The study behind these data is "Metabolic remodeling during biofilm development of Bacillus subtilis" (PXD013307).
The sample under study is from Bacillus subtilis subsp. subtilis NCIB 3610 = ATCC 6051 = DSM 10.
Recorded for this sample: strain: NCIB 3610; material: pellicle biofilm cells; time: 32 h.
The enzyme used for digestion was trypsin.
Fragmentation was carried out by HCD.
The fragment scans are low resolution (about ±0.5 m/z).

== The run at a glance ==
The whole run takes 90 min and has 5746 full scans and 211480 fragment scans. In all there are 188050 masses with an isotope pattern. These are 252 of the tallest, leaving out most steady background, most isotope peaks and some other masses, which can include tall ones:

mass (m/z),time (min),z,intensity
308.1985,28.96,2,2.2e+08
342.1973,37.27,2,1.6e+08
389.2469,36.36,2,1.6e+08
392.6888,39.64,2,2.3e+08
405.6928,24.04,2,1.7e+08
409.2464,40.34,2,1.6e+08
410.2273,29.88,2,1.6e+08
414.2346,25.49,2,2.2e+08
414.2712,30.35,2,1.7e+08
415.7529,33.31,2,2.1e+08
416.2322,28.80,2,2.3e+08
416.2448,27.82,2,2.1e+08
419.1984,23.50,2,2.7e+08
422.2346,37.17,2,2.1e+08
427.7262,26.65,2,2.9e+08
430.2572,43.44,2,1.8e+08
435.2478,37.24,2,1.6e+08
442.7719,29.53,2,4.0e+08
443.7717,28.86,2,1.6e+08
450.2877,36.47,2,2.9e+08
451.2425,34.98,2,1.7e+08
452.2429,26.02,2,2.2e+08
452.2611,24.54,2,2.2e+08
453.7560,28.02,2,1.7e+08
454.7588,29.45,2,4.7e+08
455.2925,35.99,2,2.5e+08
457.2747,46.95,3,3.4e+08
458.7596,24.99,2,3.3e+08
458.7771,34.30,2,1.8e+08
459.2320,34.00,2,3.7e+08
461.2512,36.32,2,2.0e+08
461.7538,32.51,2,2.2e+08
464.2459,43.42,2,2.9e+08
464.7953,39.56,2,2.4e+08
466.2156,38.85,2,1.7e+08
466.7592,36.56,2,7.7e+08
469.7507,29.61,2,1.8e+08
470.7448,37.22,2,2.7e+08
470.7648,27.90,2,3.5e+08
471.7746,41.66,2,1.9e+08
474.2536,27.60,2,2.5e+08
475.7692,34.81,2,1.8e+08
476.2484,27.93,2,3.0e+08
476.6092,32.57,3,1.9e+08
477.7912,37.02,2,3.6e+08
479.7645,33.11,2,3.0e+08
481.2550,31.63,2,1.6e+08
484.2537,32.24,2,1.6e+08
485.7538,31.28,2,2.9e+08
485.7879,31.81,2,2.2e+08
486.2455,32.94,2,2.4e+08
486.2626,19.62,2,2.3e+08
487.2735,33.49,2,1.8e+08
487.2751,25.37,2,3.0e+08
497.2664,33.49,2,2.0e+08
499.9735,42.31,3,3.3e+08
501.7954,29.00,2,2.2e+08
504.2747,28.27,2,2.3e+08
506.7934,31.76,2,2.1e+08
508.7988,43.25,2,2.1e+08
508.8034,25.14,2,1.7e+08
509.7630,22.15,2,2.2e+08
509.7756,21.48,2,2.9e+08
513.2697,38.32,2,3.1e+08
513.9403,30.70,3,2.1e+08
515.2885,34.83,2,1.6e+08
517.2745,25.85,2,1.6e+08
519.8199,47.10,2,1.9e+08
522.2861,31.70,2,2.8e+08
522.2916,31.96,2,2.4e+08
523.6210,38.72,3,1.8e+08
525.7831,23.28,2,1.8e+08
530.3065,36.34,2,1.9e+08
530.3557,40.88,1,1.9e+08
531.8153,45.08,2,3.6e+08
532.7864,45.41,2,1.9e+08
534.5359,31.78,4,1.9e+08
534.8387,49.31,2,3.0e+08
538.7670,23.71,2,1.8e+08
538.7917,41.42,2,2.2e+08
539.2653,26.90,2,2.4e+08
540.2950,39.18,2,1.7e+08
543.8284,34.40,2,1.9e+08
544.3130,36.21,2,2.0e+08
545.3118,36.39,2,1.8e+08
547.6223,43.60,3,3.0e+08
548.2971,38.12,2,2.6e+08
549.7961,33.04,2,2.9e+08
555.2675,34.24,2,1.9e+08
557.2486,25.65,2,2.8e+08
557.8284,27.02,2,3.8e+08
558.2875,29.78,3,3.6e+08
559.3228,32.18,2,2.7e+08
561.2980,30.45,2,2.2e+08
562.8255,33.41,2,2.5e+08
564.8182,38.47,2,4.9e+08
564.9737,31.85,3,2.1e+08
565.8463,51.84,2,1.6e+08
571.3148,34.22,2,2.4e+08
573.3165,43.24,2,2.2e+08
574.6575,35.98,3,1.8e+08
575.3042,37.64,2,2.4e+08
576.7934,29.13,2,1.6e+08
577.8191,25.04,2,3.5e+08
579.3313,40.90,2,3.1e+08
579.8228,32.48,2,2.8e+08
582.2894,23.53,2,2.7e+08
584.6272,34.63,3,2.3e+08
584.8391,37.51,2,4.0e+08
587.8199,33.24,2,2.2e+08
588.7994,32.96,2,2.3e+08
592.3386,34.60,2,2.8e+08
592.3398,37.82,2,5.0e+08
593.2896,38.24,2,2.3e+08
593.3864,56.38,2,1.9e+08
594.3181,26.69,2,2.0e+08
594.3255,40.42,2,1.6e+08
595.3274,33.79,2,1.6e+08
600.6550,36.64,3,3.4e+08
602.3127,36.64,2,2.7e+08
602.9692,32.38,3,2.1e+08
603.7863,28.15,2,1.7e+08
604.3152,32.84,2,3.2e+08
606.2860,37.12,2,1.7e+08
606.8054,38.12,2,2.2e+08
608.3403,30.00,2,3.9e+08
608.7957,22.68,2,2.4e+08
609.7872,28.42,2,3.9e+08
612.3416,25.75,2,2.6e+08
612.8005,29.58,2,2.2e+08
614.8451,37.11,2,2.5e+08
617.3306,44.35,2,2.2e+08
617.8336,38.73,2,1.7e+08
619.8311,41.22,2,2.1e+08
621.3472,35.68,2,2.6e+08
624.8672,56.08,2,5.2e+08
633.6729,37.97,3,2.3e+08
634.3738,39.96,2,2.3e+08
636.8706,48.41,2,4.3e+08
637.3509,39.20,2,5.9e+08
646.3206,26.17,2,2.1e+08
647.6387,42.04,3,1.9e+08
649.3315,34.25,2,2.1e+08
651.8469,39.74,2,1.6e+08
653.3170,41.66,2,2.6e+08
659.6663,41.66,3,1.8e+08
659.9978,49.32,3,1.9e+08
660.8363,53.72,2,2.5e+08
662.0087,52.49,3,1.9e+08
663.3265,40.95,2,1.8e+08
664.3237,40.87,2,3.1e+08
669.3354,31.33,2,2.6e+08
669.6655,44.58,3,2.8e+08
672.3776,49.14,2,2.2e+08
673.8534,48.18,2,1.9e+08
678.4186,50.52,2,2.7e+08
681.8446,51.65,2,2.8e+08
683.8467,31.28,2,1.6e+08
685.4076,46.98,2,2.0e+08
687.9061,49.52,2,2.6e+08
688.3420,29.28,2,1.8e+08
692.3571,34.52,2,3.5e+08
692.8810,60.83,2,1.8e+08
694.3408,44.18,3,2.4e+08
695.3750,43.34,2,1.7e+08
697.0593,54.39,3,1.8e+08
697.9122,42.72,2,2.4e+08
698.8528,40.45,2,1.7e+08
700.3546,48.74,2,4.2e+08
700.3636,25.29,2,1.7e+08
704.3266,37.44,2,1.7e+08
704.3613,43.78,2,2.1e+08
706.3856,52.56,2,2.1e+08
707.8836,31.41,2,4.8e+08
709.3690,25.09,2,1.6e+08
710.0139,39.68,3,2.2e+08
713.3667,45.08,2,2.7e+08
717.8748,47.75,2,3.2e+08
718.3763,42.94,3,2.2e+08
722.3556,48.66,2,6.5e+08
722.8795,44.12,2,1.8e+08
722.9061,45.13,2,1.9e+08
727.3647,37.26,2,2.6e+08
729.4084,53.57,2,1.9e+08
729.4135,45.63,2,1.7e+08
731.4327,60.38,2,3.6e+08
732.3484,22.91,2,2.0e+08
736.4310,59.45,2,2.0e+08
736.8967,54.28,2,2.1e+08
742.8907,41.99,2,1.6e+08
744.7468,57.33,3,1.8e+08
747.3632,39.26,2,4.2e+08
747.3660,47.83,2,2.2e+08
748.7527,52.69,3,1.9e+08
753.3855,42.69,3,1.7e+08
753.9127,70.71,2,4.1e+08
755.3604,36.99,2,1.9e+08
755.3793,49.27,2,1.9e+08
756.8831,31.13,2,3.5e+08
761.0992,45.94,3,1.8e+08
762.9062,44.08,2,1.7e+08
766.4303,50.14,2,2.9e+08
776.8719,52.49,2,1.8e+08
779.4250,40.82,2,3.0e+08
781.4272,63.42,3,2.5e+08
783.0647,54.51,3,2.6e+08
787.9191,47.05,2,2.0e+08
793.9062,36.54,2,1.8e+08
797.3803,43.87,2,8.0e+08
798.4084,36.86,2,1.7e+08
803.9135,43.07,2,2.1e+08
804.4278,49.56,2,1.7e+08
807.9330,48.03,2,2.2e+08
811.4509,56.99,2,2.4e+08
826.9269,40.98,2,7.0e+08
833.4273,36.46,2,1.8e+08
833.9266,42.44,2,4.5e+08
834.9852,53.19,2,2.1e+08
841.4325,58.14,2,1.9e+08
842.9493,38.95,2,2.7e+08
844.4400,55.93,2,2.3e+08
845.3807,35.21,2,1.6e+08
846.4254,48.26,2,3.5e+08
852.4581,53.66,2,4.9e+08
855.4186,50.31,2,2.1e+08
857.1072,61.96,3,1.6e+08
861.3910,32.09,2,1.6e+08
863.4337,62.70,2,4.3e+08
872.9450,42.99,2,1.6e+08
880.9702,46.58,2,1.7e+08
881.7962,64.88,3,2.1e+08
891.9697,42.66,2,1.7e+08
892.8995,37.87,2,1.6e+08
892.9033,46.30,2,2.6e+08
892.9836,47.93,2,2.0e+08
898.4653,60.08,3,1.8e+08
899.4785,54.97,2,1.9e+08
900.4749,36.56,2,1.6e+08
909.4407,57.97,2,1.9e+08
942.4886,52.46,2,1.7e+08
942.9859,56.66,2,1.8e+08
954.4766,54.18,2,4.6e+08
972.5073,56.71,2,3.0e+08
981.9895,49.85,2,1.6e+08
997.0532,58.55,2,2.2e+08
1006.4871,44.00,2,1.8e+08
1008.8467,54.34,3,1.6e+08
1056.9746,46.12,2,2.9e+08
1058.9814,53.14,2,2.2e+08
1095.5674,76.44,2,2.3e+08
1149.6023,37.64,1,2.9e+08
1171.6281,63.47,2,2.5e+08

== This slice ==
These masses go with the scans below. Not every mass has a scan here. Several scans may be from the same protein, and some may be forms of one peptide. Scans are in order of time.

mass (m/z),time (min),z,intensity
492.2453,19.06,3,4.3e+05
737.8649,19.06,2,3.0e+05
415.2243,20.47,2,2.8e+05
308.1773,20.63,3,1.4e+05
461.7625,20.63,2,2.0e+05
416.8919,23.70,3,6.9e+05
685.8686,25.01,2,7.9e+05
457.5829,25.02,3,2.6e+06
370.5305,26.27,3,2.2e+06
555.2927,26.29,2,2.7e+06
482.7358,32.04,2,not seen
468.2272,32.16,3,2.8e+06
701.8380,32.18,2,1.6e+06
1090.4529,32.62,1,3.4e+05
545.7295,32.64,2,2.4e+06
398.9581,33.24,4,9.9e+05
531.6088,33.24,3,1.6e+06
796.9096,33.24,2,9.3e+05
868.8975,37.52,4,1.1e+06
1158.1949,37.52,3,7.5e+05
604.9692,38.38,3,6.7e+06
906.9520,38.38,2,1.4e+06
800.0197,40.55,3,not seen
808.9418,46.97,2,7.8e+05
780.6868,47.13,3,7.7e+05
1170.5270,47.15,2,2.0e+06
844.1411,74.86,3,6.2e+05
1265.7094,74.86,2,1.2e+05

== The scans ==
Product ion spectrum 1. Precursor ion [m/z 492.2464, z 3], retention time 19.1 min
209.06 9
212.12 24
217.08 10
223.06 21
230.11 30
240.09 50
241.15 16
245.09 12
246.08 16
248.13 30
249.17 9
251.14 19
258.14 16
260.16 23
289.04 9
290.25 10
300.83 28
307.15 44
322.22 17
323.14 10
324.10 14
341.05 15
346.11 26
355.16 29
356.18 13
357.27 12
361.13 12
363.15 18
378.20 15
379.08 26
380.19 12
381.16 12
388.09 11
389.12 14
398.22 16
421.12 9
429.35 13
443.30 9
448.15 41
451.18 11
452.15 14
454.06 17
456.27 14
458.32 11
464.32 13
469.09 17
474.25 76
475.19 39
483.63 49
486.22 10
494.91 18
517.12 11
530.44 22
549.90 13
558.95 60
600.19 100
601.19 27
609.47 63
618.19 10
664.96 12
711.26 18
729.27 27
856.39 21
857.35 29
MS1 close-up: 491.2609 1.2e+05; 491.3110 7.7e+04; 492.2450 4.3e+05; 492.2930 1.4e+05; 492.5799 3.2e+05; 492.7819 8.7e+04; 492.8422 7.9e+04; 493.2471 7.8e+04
Leading candidate: EQTGAMKEPEQVK
ID confidence: secure
Alternative assignments: nothing close
Source protein: Cell wall-associated protease (wprA, P54423)
Assignments: a2+ = 230.11, b2-H2O+ = 240.09, y2+ = 246.08, b2+ = 258.14, b3-H2O+ = 341.05, y7++ or b8-H2O++ = 429.35, b5-H2O+ = 469.09, y8++ = 494.91, y9++ = 530.44, y10++ = 558.95, y5+ = 600.19, y5+ isotope = 601.19, y11++ = 609.47, b6+ = 618.19, y6+ = 729.27, y7+ = 857.35

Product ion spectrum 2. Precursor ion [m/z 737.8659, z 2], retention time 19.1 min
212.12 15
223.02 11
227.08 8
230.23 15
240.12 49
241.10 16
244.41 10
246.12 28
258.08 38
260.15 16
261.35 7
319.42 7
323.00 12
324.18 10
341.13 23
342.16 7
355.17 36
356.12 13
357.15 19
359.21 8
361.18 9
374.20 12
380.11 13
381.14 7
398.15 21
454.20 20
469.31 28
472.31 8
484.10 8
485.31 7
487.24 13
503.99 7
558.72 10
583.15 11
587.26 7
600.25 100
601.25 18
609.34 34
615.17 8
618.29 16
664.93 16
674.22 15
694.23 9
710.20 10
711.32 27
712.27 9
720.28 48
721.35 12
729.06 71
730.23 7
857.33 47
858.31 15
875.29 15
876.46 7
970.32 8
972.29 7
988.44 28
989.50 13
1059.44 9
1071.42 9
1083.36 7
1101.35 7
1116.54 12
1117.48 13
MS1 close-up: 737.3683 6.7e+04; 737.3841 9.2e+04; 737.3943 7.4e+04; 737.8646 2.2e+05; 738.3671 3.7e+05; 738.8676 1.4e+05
The same neutral mass as scan 1, in a different charge state and at about the same time. The peaks in common include scan 1's b2+, b6+, y2+, y5+, y7+, y10++ and y11++.
Leading candidate: EQTGAMKEPEQVK
ID confidence: secure
Alternative assignments: nothing close
Source protein: Cell wall-associated protease (wprA, P54423)
Assignments: b2-H2O+ = 240.12, y2+ = 246.12, b2+ = 258.08, b3-H2O+ = 341.13, y3-NH3+ = 357.15, b3+ = 359.21, y3+ = 374.20, b4-H2O+ = 398.15, b5+ = 487.24, y10++ = 558.72, y5+ = 600.25, y5+ isotope = 601.25, y11++ = 609.34, b11++ = 615.17, b6+ = 618.29, y6-H2O+ = 711.32, parent-H2O++ = 729.06, y7+ = 857.33, b8+ = 875.29, b8+ isotope = 876.46, y8-H2O+ = 970.32, b9+ = 972.29, y8+ = 988.44, y8+ isotope = 989.50, y9+ = 1059.44, b10-H2O+ = 1083.36, b10+ = 1101.35, y10+ = 1116.54

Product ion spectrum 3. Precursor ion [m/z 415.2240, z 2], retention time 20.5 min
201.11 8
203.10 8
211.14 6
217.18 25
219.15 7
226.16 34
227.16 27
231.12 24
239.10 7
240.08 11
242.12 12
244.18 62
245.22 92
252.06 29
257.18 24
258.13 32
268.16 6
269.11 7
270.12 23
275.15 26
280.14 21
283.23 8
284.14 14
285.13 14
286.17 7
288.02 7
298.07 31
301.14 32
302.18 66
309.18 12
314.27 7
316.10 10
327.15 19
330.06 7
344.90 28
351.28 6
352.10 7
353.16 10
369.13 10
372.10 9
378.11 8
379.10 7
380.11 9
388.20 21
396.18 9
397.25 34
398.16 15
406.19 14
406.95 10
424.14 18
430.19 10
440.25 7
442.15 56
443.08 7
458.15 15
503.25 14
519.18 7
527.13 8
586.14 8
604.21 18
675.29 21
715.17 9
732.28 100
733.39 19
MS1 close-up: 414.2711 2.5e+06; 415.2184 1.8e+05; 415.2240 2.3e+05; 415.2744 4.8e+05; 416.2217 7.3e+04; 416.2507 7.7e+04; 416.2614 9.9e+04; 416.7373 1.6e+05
Leading candidate: PGATDIQK
ID confidence: secure
Alternative assignments: nothing close
Source protein: Cell wall-associated protease (wprA, P54423)
Assignments: b3+ = 226.16, y4++ = 252.06, y2-NH3+ = 258.13, y2+ = 275.15, b4-H2O+ = 309.18, b4+ = 327.15, y3+ = 388.20, parent-H2O++ = 406.19, b5-H2O+ = 424.14, b5+ = 442.15, b5+ isotope = 443.08, y4+ = 503.25, y5+ = 604.21, y6+ = 675.29, y7+ = 732.28, y7+ isotope = 733.39

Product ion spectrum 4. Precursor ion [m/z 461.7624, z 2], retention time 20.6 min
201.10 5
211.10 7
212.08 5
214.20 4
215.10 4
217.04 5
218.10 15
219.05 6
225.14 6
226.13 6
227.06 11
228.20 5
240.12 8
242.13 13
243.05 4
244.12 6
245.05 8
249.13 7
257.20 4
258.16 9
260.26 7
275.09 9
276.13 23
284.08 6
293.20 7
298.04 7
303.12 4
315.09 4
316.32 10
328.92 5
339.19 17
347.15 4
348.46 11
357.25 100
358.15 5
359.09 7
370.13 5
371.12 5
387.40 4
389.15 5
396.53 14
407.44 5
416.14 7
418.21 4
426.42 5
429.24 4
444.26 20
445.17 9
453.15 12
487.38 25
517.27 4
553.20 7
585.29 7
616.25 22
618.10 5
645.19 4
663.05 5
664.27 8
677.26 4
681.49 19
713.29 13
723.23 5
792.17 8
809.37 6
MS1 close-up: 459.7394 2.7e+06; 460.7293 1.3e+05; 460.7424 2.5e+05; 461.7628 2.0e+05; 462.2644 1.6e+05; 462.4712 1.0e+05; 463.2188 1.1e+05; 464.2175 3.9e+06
Leading candidate: IQQMFKK
ID confidence: secure
Alternative assignments: nothing close
Source protein: Uncharacterized spore protein YtfJ (ytfJ, O34806)
Assignments: a2+ = 214.20, b2-NH3+ = 225.14, b2+ = 242.13, y2-H2O+ = 257.20, y2-NH3+ = 258.16, y2+ = 275.09, b3+ = 370.13, y4+ = 553.20, y5-NH3+ = 664.27, y5+ = 681.49, y6+ = 809.37

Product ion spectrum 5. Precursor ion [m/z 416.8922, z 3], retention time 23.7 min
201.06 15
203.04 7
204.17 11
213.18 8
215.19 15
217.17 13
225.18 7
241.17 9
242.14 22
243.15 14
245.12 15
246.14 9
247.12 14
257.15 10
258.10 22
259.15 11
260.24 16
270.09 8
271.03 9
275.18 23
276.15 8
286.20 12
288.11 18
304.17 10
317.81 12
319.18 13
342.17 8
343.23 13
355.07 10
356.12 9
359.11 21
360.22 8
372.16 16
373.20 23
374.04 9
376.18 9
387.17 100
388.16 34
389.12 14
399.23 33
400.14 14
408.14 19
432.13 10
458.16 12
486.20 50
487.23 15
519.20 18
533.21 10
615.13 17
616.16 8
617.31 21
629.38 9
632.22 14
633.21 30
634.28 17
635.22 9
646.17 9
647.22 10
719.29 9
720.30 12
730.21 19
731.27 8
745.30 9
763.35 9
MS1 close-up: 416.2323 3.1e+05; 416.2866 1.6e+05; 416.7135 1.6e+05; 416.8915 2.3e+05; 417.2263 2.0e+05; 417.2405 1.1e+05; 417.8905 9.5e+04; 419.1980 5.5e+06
Leading candidate: RTEVEDMLKK
ID confidence: secure
Alternative assignments: nothing close
Source protein: Cell wall-associated protease (wprA, P54423)
Assignments: y2-H2O+ = 257.15, b2+ = 258.10, y2+ = 275.18, y5++ = 317.81, a3+ = 359.11, b3+ = 387.17, b4+ = 486.20, b4+ isotope = 487.23, y4+ = 519.20, b6+ = 730.21, b6+ isotope = 731.27, y6+ = 763.35

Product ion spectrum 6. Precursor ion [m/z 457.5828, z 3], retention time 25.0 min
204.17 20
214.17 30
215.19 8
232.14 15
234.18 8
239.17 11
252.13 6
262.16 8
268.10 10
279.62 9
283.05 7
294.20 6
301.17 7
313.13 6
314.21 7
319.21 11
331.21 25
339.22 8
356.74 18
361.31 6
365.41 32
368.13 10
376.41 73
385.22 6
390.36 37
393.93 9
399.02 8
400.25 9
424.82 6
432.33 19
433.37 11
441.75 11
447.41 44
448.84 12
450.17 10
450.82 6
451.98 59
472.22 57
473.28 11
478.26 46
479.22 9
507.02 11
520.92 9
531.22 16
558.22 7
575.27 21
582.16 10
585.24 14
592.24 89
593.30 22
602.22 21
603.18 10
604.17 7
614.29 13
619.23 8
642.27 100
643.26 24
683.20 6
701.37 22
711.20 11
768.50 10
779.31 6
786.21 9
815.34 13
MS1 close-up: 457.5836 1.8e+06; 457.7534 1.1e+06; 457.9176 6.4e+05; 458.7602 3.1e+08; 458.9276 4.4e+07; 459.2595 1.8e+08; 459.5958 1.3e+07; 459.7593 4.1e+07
Leading candidate: VRTDLGHNFVGR
ID confidence: secure
Alternative assignments: nothing close
Source protein: Cell wall-associated protease (wprA, P54423)
Assignments: y2+ = 232.14, y3-NH3+ = 314.21, y3+ = 331.21, b3-H2O+ = 339.22, y6++ = 365.41, b7++ = 390.36, y7++ = 393.93, b8++ = 447.41, y8++ = 450.17, b4+ = 472.22, b4+ isotope = 473.28, y4+ = 478.26, y4+ isotope = 479.22, b9++ = 520.92, y10++ = 558.22, y5-NH3+ = 575.27, b5+ = 585.24, y5+ = 592.24, y5+ isotope = 593.30, b6+ = 642.27, b6+ isotope = 643.26, b7+ = 779.31

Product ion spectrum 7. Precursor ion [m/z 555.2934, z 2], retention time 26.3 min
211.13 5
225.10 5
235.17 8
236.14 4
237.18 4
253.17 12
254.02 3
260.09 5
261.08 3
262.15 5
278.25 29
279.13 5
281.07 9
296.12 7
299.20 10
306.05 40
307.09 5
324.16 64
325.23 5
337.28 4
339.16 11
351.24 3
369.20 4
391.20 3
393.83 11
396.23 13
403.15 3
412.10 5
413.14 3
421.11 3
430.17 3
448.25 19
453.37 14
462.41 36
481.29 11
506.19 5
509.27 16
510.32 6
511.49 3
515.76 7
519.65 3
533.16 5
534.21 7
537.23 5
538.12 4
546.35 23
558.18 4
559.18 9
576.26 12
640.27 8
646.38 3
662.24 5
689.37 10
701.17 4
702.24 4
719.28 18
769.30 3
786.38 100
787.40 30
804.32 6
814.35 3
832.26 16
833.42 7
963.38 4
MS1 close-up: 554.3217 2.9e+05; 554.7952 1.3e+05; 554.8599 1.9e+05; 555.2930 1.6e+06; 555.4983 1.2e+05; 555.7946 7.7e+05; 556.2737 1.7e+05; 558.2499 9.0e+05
Leading candidate: ADHPIQGLMK
ID confidence: secure
Alternative assignments: nothing close
Source protein: Uncharacterized spore protein YtfJ (ytfJ, O34806)
Assignments: y2-H2O+ = 260.09, y2+ = 278.25, a3+ = 296.12, b3-H2O+ = 306.05, b3+ = 324.16, y3+ = 391.20, y7++ = 393.83, b4-H2O+ = 403.15, b4+ = 421.11, y4-H2O+ = 430.17, y4+ = 448.25, y8++ = 462.41, a5+ = 506.19, b5+ = 534.21, parent-H2O++ = 546.35, y5-NH3+ = 559.18, y5+ = 576.26, b6+ = 662.24, y6+ = 689.37, b7+ = 719.28, y7+ = 786.38, y7+ isotope = 787.40, b8-H2O+ = 814.35, b8+ = 832.26, b8+ isotope = 833.42, b9+ = 963.38

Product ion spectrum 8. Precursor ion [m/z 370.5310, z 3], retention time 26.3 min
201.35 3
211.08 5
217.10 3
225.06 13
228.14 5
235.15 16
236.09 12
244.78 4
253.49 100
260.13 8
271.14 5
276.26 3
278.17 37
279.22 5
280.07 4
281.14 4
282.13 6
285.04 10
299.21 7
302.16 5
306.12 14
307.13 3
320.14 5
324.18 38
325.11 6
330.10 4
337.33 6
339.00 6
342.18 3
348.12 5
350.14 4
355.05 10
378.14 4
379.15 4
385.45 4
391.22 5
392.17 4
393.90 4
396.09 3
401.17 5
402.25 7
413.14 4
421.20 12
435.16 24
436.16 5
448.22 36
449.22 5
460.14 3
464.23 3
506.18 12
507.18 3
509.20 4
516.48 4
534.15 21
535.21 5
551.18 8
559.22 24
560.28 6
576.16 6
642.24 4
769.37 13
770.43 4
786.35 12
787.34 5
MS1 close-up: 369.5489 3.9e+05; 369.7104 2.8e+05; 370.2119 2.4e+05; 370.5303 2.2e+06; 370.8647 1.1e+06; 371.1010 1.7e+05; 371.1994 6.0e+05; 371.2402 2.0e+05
The same neutral mass as scan 7, at another charge and at about the same time. Recurring here: that scan's b3+, b4+, b5+, y2+, y3+, y4+ and y7+.
Leading candidate: ADHPIQGLMK
ID confidence: secure
Alternative assignments: nothing close
Source protein: Uncharacterized spore protein YtfJ (ytfJ, O34806)
Assignments: y2+ = 278.17, b3-H2O+ = 306.12, b3+ = 324.18, y3+ = 391.22, b4+ = 421.20, y4+ = 448.22, y4+ isotope = 449.22, b5+ = 534.15, b5+ isotope = 535.21, y5-NH3+ = 559.22, y5-NH3+ isotope = 560.28, y7-NH3+ = 769.37, y7-NH3+ isotope = 770.43, y7+ = 786.35, y7+ isotope = 787.34

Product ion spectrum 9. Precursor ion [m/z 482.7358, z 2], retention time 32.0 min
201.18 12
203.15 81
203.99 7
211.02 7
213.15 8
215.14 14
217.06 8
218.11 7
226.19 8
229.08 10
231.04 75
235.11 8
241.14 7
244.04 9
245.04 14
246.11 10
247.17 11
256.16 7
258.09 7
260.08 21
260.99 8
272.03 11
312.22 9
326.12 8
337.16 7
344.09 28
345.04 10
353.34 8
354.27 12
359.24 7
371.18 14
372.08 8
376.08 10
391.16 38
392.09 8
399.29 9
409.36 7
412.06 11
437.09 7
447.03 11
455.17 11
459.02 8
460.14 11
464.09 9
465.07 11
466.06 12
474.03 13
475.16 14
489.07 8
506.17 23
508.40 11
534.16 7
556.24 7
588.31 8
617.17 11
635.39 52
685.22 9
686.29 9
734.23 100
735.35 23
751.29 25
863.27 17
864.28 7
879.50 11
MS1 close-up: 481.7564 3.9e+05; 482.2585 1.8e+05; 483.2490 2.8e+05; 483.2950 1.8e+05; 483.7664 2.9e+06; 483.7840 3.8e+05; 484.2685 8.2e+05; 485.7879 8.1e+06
Leading candidate: TEVEDMLK
ID confidence: secure
Alternative assignments: nothing close
Source protein: Cell wall-associated protease (wprA, P54423)
Assignments: a2+ = 203.15, b2+ = 231.04, y2+ = 260.08, y3+ = 391.16, y3+ isotope = 392.09, b4+ = 459.02, y4-NH3+ = 489.07, y4+ = 506.17, b5-H2O+ = 556.24, y5-H2O+ = 617.17, y5+ = 635.39, y6+ = 734.23, y6+ isotope = 735.35, y7+ = 863.27, y7+ isotope = 864.28

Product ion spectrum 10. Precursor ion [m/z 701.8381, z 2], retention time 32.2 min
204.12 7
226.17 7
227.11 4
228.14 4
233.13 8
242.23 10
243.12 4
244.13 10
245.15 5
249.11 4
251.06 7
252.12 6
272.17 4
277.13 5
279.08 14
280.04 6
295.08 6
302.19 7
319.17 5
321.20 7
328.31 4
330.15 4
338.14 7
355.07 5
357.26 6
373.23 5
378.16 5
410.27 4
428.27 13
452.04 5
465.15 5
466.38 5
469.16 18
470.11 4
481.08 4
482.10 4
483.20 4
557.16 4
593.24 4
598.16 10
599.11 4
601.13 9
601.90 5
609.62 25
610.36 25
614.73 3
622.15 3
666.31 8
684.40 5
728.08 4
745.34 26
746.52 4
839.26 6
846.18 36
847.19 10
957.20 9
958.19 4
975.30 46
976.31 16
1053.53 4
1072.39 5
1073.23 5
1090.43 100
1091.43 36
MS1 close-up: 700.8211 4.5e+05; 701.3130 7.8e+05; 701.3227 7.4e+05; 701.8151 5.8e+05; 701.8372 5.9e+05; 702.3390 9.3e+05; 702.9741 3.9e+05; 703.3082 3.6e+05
Leading candidate: ALKDETFEMYR
ID confidence: secure
Alternative assignments: nothing close
Source protein: Cell wall-associated protease (wprA, P54423)
Assignments: b5++ = 279.08, b3-H2O+ = 295.08, y2+ = 338.14, b4-H2O+ = 410.27, b4+ = 428.27, y3+ = 469.16, y3+ isotope = 470.11, b5+ = 557.16, y4+ = 598.16, y4+ isotope = 599.11, y9++ = 609.62, y10++ = 666.31, y5+ = 745.34, y5+ isotope = 746.52, y6+ = 846.18, y6+ isotope = 847.19, y7+ = 975.30, y7+ isotope = 976.31, y8-H2O+ = 1072.39, y8+ = 1090.43, y8+ isotope = 1091.43

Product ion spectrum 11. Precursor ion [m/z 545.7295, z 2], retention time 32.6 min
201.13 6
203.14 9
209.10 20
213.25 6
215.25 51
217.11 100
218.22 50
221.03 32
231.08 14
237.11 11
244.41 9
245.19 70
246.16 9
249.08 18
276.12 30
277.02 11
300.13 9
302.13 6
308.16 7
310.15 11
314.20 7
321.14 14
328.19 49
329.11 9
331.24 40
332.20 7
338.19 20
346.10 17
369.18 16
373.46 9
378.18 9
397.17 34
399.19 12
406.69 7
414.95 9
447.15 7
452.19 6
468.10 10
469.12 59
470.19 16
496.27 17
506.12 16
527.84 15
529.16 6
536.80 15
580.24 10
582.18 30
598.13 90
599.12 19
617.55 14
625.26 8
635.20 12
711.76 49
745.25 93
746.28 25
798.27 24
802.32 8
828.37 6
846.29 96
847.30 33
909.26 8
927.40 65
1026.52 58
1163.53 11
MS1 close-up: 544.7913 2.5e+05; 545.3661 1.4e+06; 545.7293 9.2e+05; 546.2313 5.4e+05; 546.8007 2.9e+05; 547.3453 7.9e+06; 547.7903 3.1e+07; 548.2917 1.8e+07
Compared with scan 10, the neutral mass is about 312.22 Da lighter. The peaks in common include that scan's y2+, y3+, y4+, y5+ and y6+. Shifted by that mass: that scan's b5+ to 245.19 (b2+ here).
Leading candidate: DETFEMYR
ID confidence: secure
Alternative assignments: nothing close
Source protein: Cell wall-associated protease (wprA, P54423)
Assignments: a2+ = 217.11, b2+ = 245.19, y2-NH3+ = 321.14, y2+ = 338.19, b3+ = 346.10, y3-NH3+ = 452.19, y3+ = 469.12, y3+ isotope = 470.19, parent-H2O++ = 536.80, y4-H2O+ = 580.24, y4+ = 598.13, y4+ isotope = 599.12, y5+ = 745.25, y5+ isotope = 746.28, y6-H2O+ = 828.37, y6+ = 846.29, y6+ isotope = 847.30

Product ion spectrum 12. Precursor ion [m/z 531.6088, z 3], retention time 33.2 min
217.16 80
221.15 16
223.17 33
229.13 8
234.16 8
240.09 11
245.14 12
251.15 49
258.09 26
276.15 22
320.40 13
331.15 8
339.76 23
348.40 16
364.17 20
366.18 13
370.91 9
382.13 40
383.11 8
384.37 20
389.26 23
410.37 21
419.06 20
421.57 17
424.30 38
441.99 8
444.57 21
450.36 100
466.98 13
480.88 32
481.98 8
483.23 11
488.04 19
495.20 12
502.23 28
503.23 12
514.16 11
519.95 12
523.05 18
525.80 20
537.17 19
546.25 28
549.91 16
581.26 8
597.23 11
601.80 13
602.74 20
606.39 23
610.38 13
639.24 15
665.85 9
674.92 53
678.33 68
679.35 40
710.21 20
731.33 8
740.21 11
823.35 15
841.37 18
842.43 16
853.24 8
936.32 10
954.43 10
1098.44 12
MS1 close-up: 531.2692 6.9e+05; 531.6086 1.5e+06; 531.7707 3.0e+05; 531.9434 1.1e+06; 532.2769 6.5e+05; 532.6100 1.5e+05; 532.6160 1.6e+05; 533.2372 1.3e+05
Leading candidate: MLHLDENTHLIEK
ID confidence: uncertain
Alternative assignments: MIHLDENTHLIEK (uncertain)
The sequence fits with Ile and with Leu.
Source protein: Uncharacterized spore protein YtfJ (ytfJ, O34806)
Assignments, assuming the first: a2+ = 217.16, b2+ = 245.14, y2-H2O+ = 258.09, y2+ = 276.15, y5++ = 320.40, b3-H2O+ = 364.17, y6++ = 370.91, b3+ = 382.13, b3+ isotope = 383.11, y3+ = 389.26, y11+++ = 450.36, b12+++ or y8-H2O++ = 483.23, b4+ = 495.20, y4+ = 502.23, y4+ isotope = 503.23, parent-H2O+++ = 525.80, b9++ = 546.25, y9++ = 549.91, b10++ = 602.74, y10++ = 606.39, b5+ = 610.38, y5+ = 639.24, y11++ = 674.92, y12++ = 731.33, y6+ = 740.21, b7+ = 853.24, b8+ = 954.43, y9+ = 1098.44

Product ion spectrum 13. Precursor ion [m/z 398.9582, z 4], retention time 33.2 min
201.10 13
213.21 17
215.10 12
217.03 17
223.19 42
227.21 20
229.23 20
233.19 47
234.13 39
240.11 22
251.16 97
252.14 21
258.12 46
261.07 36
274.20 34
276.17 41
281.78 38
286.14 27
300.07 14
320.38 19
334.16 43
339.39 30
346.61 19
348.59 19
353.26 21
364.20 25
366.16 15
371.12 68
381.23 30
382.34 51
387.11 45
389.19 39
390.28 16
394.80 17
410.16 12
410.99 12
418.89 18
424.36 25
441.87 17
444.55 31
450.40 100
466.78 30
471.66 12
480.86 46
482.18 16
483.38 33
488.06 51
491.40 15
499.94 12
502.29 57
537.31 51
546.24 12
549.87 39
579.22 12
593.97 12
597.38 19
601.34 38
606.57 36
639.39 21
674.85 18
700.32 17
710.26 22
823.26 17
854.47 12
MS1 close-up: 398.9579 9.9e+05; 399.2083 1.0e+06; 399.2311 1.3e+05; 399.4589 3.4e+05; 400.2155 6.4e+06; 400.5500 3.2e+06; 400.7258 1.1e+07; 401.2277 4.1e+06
Leading candidate: MLHLDENTHLIEK
ID confidence: uncertain
Alternative assignments: MIHLDENTHLIEK (uncertain)
The sequence fits with Ile and with Leu.
Source protein: Uncharacterized spore protein YtfJ (ytfJ, O34806)
Assignments, assuming the first: a2+ = 217.03, b2-H2O+ = 227.21, y2+ = 276.17, y5++ = 320.38, b3-H2O+ = 364.20, y6++ = 371.12, b3+ = 382.34, y3+ = 389.19, parent-H2O++++ = 394.80, y11+++ = 450.40, y12+++ = 488.06, y4+ = 502.29, b9++ = 546.24, y9++ = 549.87, b10-H2O++ = 593.97, y10++ = 606.57, y5+ = 639.39, y11++ = 674.85, y7+ = 854.47

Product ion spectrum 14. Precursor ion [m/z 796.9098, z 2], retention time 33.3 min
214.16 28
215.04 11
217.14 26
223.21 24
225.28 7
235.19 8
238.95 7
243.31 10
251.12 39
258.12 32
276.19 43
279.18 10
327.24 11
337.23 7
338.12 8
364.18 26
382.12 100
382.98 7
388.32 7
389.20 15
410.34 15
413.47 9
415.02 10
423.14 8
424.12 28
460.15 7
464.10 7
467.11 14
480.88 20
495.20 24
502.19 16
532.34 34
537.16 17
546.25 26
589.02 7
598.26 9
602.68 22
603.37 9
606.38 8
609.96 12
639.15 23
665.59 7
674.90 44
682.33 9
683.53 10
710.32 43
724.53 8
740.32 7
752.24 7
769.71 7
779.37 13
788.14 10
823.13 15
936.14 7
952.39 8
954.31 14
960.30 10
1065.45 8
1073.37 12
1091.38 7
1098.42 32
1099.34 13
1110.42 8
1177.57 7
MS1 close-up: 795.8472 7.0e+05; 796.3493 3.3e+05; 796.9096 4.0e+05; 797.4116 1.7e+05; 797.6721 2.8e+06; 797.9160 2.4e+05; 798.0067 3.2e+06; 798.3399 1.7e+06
Leading candidate: MLHLDENTHLIEK
ID confidence: uncertain
Alternative assignments: MIHLDENTHLIEK (uncertain)
The sequence fits with Ile and with Leu.
Source protein: Uncharacterized spore protein YtfJ (ytfJ, O34806)
Assignments, assuming the first: a2+ = 217.14, y2+ = 276.19, b3-H2O+ = 364.18, b3+ = 382.12, b3+ isotope = 382.98, y3+ = 389.20, a4+ = 467.11, b4+ = 495.20, y4+ = 502.19, b9++ = 546.25, b10++ = 602.68, y10++ = 606.38, y5+ = 639.15, y11++ = 674.90, y6+ = 740.32, parent-H2O++ = 788.14, b8+ = 954.31, b9-H2O+ = 1073.37, b9+ = 1091.38, y9+ = 1098.42, y9+ isotope = 1099.34

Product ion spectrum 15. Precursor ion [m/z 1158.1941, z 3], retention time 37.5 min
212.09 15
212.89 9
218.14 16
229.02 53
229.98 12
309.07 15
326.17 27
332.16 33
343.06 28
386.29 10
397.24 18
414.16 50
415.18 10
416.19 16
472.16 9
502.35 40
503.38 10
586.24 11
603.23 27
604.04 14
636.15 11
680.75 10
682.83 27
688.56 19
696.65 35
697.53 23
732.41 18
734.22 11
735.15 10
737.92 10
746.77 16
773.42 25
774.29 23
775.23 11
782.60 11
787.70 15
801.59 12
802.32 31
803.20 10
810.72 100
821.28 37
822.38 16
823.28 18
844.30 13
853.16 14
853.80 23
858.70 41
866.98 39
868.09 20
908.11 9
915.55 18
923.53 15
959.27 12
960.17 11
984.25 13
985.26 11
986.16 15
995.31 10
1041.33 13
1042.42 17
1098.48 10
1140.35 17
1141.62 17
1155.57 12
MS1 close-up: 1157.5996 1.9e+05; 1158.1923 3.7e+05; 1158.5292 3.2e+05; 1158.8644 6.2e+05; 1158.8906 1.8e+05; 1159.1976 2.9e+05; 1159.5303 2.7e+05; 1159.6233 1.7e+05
Leading candidate: NNNAMDDQGHGTHVAGIIAAQSDNGYSMTGLNAK
ID confidence: secure
Alternative assignments: nothing close
Source protein: Cell wall-associated protease (wprA, P54423)
Assignments: b2-NH3+ = 212.09, y2+ = 218.14, b2+ = 229.02, y3+ = 332.16, b3+ = 343.06, b4+ = 414.16, b4+ isotope = 415.18, y5+ = 502.35, y5+ isotope = 503.38, y6-NH3+ = 586.24, y6+ = 603.23, y6+ isotope = 604.04, b13++ = 696.65, y7+ = 734.22, b16++ = 810.72, y8+ = 821.28, y8+ isotope = 822.38, b17++ = 866.98, b18++ = 923.53, b19++ = 959.27, y9+ = 984.25, y10+ or y21++ = 1041.33, y11+ = 1155.57

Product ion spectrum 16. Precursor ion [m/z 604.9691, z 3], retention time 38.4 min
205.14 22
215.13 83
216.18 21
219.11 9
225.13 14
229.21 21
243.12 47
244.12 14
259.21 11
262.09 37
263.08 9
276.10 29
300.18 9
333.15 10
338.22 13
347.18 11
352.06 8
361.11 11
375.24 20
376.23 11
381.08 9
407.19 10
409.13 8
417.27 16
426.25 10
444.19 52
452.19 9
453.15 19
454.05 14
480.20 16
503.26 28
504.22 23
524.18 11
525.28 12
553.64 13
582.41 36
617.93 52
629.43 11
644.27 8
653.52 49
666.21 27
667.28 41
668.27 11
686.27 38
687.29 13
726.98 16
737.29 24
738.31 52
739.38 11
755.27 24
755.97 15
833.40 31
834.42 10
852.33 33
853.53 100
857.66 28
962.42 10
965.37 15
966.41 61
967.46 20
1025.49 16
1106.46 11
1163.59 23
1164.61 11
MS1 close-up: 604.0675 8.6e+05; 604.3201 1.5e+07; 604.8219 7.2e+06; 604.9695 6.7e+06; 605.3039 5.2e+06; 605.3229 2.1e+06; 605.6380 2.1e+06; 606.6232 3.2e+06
Leading candidate: VGFGFAAGGSEFGGKPAEK
ID confidence: secure
Alternative assignments: nothing close
Source protein: Uncharacterized spore protein YtfJ (ytfJ, O34806)
Assignments: y2+ = 276.10, a4+ = 333.15, y3+ = 347.18, b4+ = 361.11, b10-H2O++ or y8++ = 417.27, b10++ or y4-H2O+ = 426.25, y4+ = 444.19, a5+ = 480.20, y10++ = 525.28, y11++ = 553.64, y12++ = 582.41, y13++ = 617.93, y6+ = 629.43, y14++ = 653.52, y7+ = 686.27, y7+ isotope = 687.29, y15++ = 726.98, y16++ = 755.27, y8+ = 833.40, y8+ isotope = 834.42, y18++ = 857.66, y9+ = 962.42, y11+ = 1106.46, y12+ = 1163.59, y12+ isotope = 1164.61

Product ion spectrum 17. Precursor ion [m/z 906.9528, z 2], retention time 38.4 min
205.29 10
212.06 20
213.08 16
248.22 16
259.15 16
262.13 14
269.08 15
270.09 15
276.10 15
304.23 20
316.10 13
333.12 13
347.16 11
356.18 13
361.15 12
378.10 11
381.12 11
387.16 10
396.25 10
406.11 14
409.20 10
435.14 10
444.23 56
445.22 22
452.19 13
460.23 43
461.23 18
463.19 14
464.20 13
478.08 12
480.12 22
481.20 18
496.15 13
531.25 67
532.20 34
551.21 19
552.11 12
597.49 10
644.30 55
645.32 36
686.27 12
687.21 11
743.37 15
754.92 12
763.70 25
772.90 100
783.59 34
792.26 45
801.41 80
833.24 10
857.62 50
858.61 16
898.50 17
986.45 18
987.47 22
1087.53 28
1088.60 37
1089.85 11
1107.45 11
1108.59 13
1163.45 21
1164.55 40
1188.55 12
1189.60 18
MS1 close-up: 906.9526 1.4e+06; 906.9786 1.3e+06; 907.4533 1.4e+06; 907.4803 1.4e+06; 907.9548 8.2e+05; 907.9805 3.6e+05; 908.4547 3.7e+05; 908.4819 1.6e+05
The same neutral mass as scan 16, in a different charge state and at about the same time. Shared peaks include scan 16's b4+, y3+, y4+, y7+, y12+ and y18++.
Leading candidate: VGFGFAAGGSEFGGKPAEK
ID confidence: secure
Alternative assignments: nothing close
Source protein: Uncharacterized spore protein YtfJ (ytfJ, O34806)
Assignments: y2-NH3+ = 259.15, y2+ or a3+ = 276.10, b3+ = 304.23, a4+ = 333.12, y3+ = 347.16, b4+ = 361.15, y4+ = 444.23, y4+ isotope = 445.22, a5+ = 480.12, a6+ = 551.21, y7+ = 686.27, y8+ or b10-H2O+ = 833.24, y18++ = 857.62, y12+ = 1163.45

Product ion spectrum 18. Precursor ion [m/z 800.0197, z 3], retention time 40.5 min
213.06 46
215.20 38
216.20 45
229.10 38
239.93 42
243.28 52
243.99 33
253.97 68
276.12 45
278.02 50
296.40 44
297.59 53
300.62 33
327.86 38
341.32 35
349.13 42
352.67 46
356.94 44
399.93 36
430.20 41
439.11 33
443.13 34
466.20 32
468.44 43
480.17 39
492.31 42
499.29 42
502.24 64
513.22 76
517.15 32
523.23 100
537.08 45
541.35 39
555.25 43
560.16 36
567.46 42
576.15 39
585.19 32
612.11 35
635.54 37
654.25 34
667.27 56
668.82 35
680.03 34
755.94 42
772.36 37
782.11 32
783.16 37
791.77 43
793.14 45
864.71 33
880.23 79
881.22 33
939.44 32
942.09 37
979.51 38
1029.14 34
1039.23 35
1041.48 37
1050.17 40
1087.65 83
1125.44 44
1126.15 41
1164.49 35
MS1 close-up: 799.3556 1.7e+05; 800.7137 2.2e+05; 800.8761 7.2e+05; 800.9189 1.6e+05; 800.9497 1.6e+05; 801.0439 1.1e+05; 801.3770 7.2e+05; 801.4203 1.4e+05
Leading candidate: not identified

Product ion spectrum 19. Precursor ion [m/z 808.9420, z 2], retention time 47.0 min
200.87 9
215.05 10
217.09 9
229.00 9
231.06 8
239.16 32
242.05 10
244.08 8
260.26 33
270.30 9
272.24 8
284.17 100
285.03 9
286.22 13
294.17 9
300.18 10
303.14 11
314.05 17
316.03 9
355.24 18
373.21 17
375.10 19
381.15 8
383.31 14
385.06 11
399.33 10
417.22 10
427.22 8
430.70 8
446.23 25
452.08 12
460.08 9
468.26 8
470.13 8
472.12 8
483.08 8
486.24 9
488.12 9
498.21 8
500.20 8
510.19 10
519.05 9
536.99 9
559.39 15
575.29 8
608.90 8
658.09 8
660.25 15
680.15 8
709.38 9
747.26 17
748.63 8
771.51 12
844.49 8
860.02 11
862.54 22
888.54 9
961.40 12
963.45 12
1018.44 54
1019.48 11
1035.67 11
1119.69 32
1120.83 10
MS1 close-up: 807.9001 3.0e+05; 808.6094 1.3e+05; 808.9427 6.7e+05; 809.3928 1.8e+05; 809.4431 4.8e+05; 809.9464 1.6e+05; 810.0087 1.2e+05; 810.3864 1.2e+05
Leading candidate: IAVVDTGVDSTLADLK
ID confidence: secure
Alternative assignments: nothing close
Source protein: Cell wall-associated protease (wprA, P54423)
Assignments: y2+ = 260.26, b3+ = 284.17, a4+ = 355.24, y3+ = 375.10, b4+ = 383.31, y4+ = 446.23, b5+ = 498.21, y5+ = 559.39, y6+ = 660.25, y7+ = 747.26, y8-H2O+ = 844.49, y8+ = 862.54, y9+ = 961.40, y10+ = 1018.44, y10+ isotope = 1019.48, y11+ = 1119.69, y11+ isotope = 1120.83

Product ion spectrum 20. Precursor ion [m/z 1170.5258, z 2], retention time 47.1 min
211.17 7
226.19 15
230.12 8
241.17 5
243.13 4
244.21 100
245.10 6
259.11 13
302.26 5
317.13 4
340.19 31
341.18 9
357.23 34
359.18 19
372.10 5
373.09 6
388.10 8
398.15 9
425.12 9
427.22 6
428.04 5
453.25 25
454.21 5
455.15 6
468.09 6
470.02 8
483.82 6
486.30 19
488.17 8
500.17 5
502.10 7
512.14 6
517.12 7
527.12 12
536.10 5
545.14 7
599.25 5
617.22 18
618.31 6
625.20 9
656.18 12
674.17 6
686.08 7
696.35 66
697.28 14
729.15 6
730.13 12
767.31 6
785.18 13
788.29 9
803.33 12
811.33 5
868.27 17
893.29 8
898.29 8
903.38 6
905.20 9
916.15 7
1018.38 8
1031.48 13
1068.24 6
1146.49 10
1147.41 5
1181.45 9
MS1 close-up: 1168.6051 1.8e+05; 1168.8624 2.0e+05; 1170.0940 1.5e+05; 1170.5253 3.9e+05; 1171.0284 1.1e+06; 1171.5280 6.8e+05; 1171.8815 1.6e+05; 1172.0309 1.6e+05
Leading candidate: SVDGGEEELYDDYGDPIEIPK
ID confidence: secure
Alternative assignments: nothing close
Source protein: Cell wall-associated protease (wprA, P54423)
Assignments: y2-H2O+ = 226.19, y2+ = 244.21, b3+ = 302.26, y3-NH3+ = 340.19, y3+ = 357.23, b4+ = 359.18, a5+ = 388.10, b5-H2O+ = 398.15, y4+ = 486.30, a6+ = 517.12, b6-H2O+ = 527.12, b6+ = 545.14, y5+ = 599.25, b7-H2O+ = 656.18, b7+ = 674.17, y6+ = 696.35, y6+ isotope = 697.28, b8-H2O+ = 785.18, b8+ = 803.33, y7+ = 811.33, b9-H2O+ or y15++ = 898.29, y9+ = 1031.48, y10+ = 1146.49, y10+ isotope = 1147.41

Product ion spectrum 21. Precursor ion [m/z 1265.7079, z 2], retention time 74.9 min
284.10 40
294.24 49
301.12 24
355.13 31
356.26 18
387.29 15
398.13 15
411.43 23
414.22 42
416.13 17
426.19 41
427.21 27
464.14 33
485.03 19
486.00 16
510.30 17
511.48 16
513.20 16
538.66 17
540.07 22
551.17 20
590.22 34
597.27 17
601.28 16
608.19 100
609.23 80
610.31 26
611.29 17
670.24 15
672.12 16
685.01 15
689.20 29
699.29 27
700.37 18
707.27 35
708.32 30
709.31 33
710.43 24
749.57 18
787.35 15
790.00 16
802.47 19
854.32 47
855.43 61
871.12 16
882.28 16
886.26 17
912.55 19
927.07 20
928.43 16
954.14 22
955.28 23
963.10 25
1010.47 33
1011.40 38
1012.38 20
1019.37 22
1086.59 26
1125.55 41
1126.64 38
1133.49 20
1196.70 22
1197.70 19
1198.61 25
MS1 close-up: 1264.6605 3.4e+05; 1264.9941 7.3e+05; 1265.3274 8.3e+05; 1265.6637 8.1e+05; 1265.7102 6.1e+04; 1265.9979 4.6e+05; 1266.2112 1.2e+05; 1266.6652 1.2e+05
Leading candidate: LPFGGGSGGGVSITPIAFLIVGSTGIR
ID confidence: probable
Alternative assignments: nothing close
Source protein: Uncharacterized spore protein YtfJ (ytfJ, O34806)
Assignments: a4+ = 387.29, y6+ = 590.22, y7+ = 689.20, b10+ = 787.35, y8+ = 802.47, b11+ = 886.26, b12-H2O+ = 955.28, b13+ = 1086.59, y11+ = 1133.49

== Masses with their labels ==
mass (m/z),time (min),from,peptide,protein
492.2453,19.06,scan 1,EQTGAMKEPEQVK,wprA
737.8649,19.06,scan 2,EQTGAMKEPEQVK,wprA
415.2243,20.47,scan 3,PGATDIQK,wprA
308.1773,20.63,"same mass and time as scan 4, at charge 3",IQQMFKK,ytfJ
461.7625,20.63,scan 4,IQQMFKK,ytfJ
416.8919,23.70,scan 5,RTEVEDMLKK,wprA
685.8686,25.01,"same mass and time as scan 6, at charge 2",VRTDLGHNFVGR,wprA
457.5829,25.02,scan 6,VRTDLGHNFVGR,wprA
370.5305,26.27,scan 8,ADHPIQGLMK,ytfJ
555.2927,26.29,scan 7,ADHPIQGLMK,ytfJ
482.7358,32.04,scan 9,TEVEDMLK,wprA
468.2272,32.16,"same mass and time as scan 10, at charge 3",ALKDETFEMYR,wprA
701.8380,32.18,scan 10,ALKDETFEMYR,wprA
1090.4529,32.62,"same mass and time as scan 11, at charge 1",DETFEMYR,wprA
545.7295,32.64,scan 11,DETFEMYR,wprA
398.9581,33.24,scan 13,MLHLDENTHLIEK (I or L uncertain),ytfJ
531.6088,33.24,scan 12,MLHLDENTHLIEK (I or L uncertain),ytfJ
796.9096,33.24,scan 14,MLHLDENTHLIEK (I or L uncertain),ytfJ
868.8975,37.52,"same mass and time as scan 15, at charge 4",NNNAMDDQGHGTHVAGIIAAQSDNGYSMTGLNAK,wprA
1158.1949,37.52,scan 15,NNNAMDDQGHGTHVAGIIAAQSDNGYSMTGLNAK,wprA
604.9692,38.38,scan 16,VGFGFAAGGSEFGGKPAEK,ytfJ
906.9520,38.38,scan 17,VGFGFAAGGSEFGGKPAEK,ytfJ
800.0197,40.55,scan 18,not assigned,-
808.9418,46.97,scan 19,IAVVDTGVDSTLADLK,wprA
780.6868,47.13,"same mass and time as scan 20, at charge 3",SVDGGEEELYDDYGDPIEIPK,wprA
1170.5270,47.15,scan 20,SVDGGEEELYDDYGDPIEIPK,wprA
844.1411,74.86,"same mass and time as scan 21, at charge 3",LPFGGGSGGGVSITPIAFLIVGSTGIR,ytfJ
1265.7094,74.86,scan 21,LPFGGGSGGGVSITPIAFLIVGSTGIR,ytfJ

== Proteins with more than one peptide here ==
- Scans 1, 2, 3, 5, 6, 9, 10, 11, 15, 19 and 20: 10 peptides of Cell wall-associated protease (wprA, P54423). These scans cover residues 46-58, 64-71, 96-106, 458-473, 476-521, 672-681 and 690-710 of its 894 residues.
- Scans 4, 7, 8, 12, 13, 14, 16, 17 and 21: 5 peptides of Uncharacterized spore protein YtfJ (ytfJ, O34806). These scans cover residues 2-11, 45-63, 75-114 and 126-132 of its 151 residues.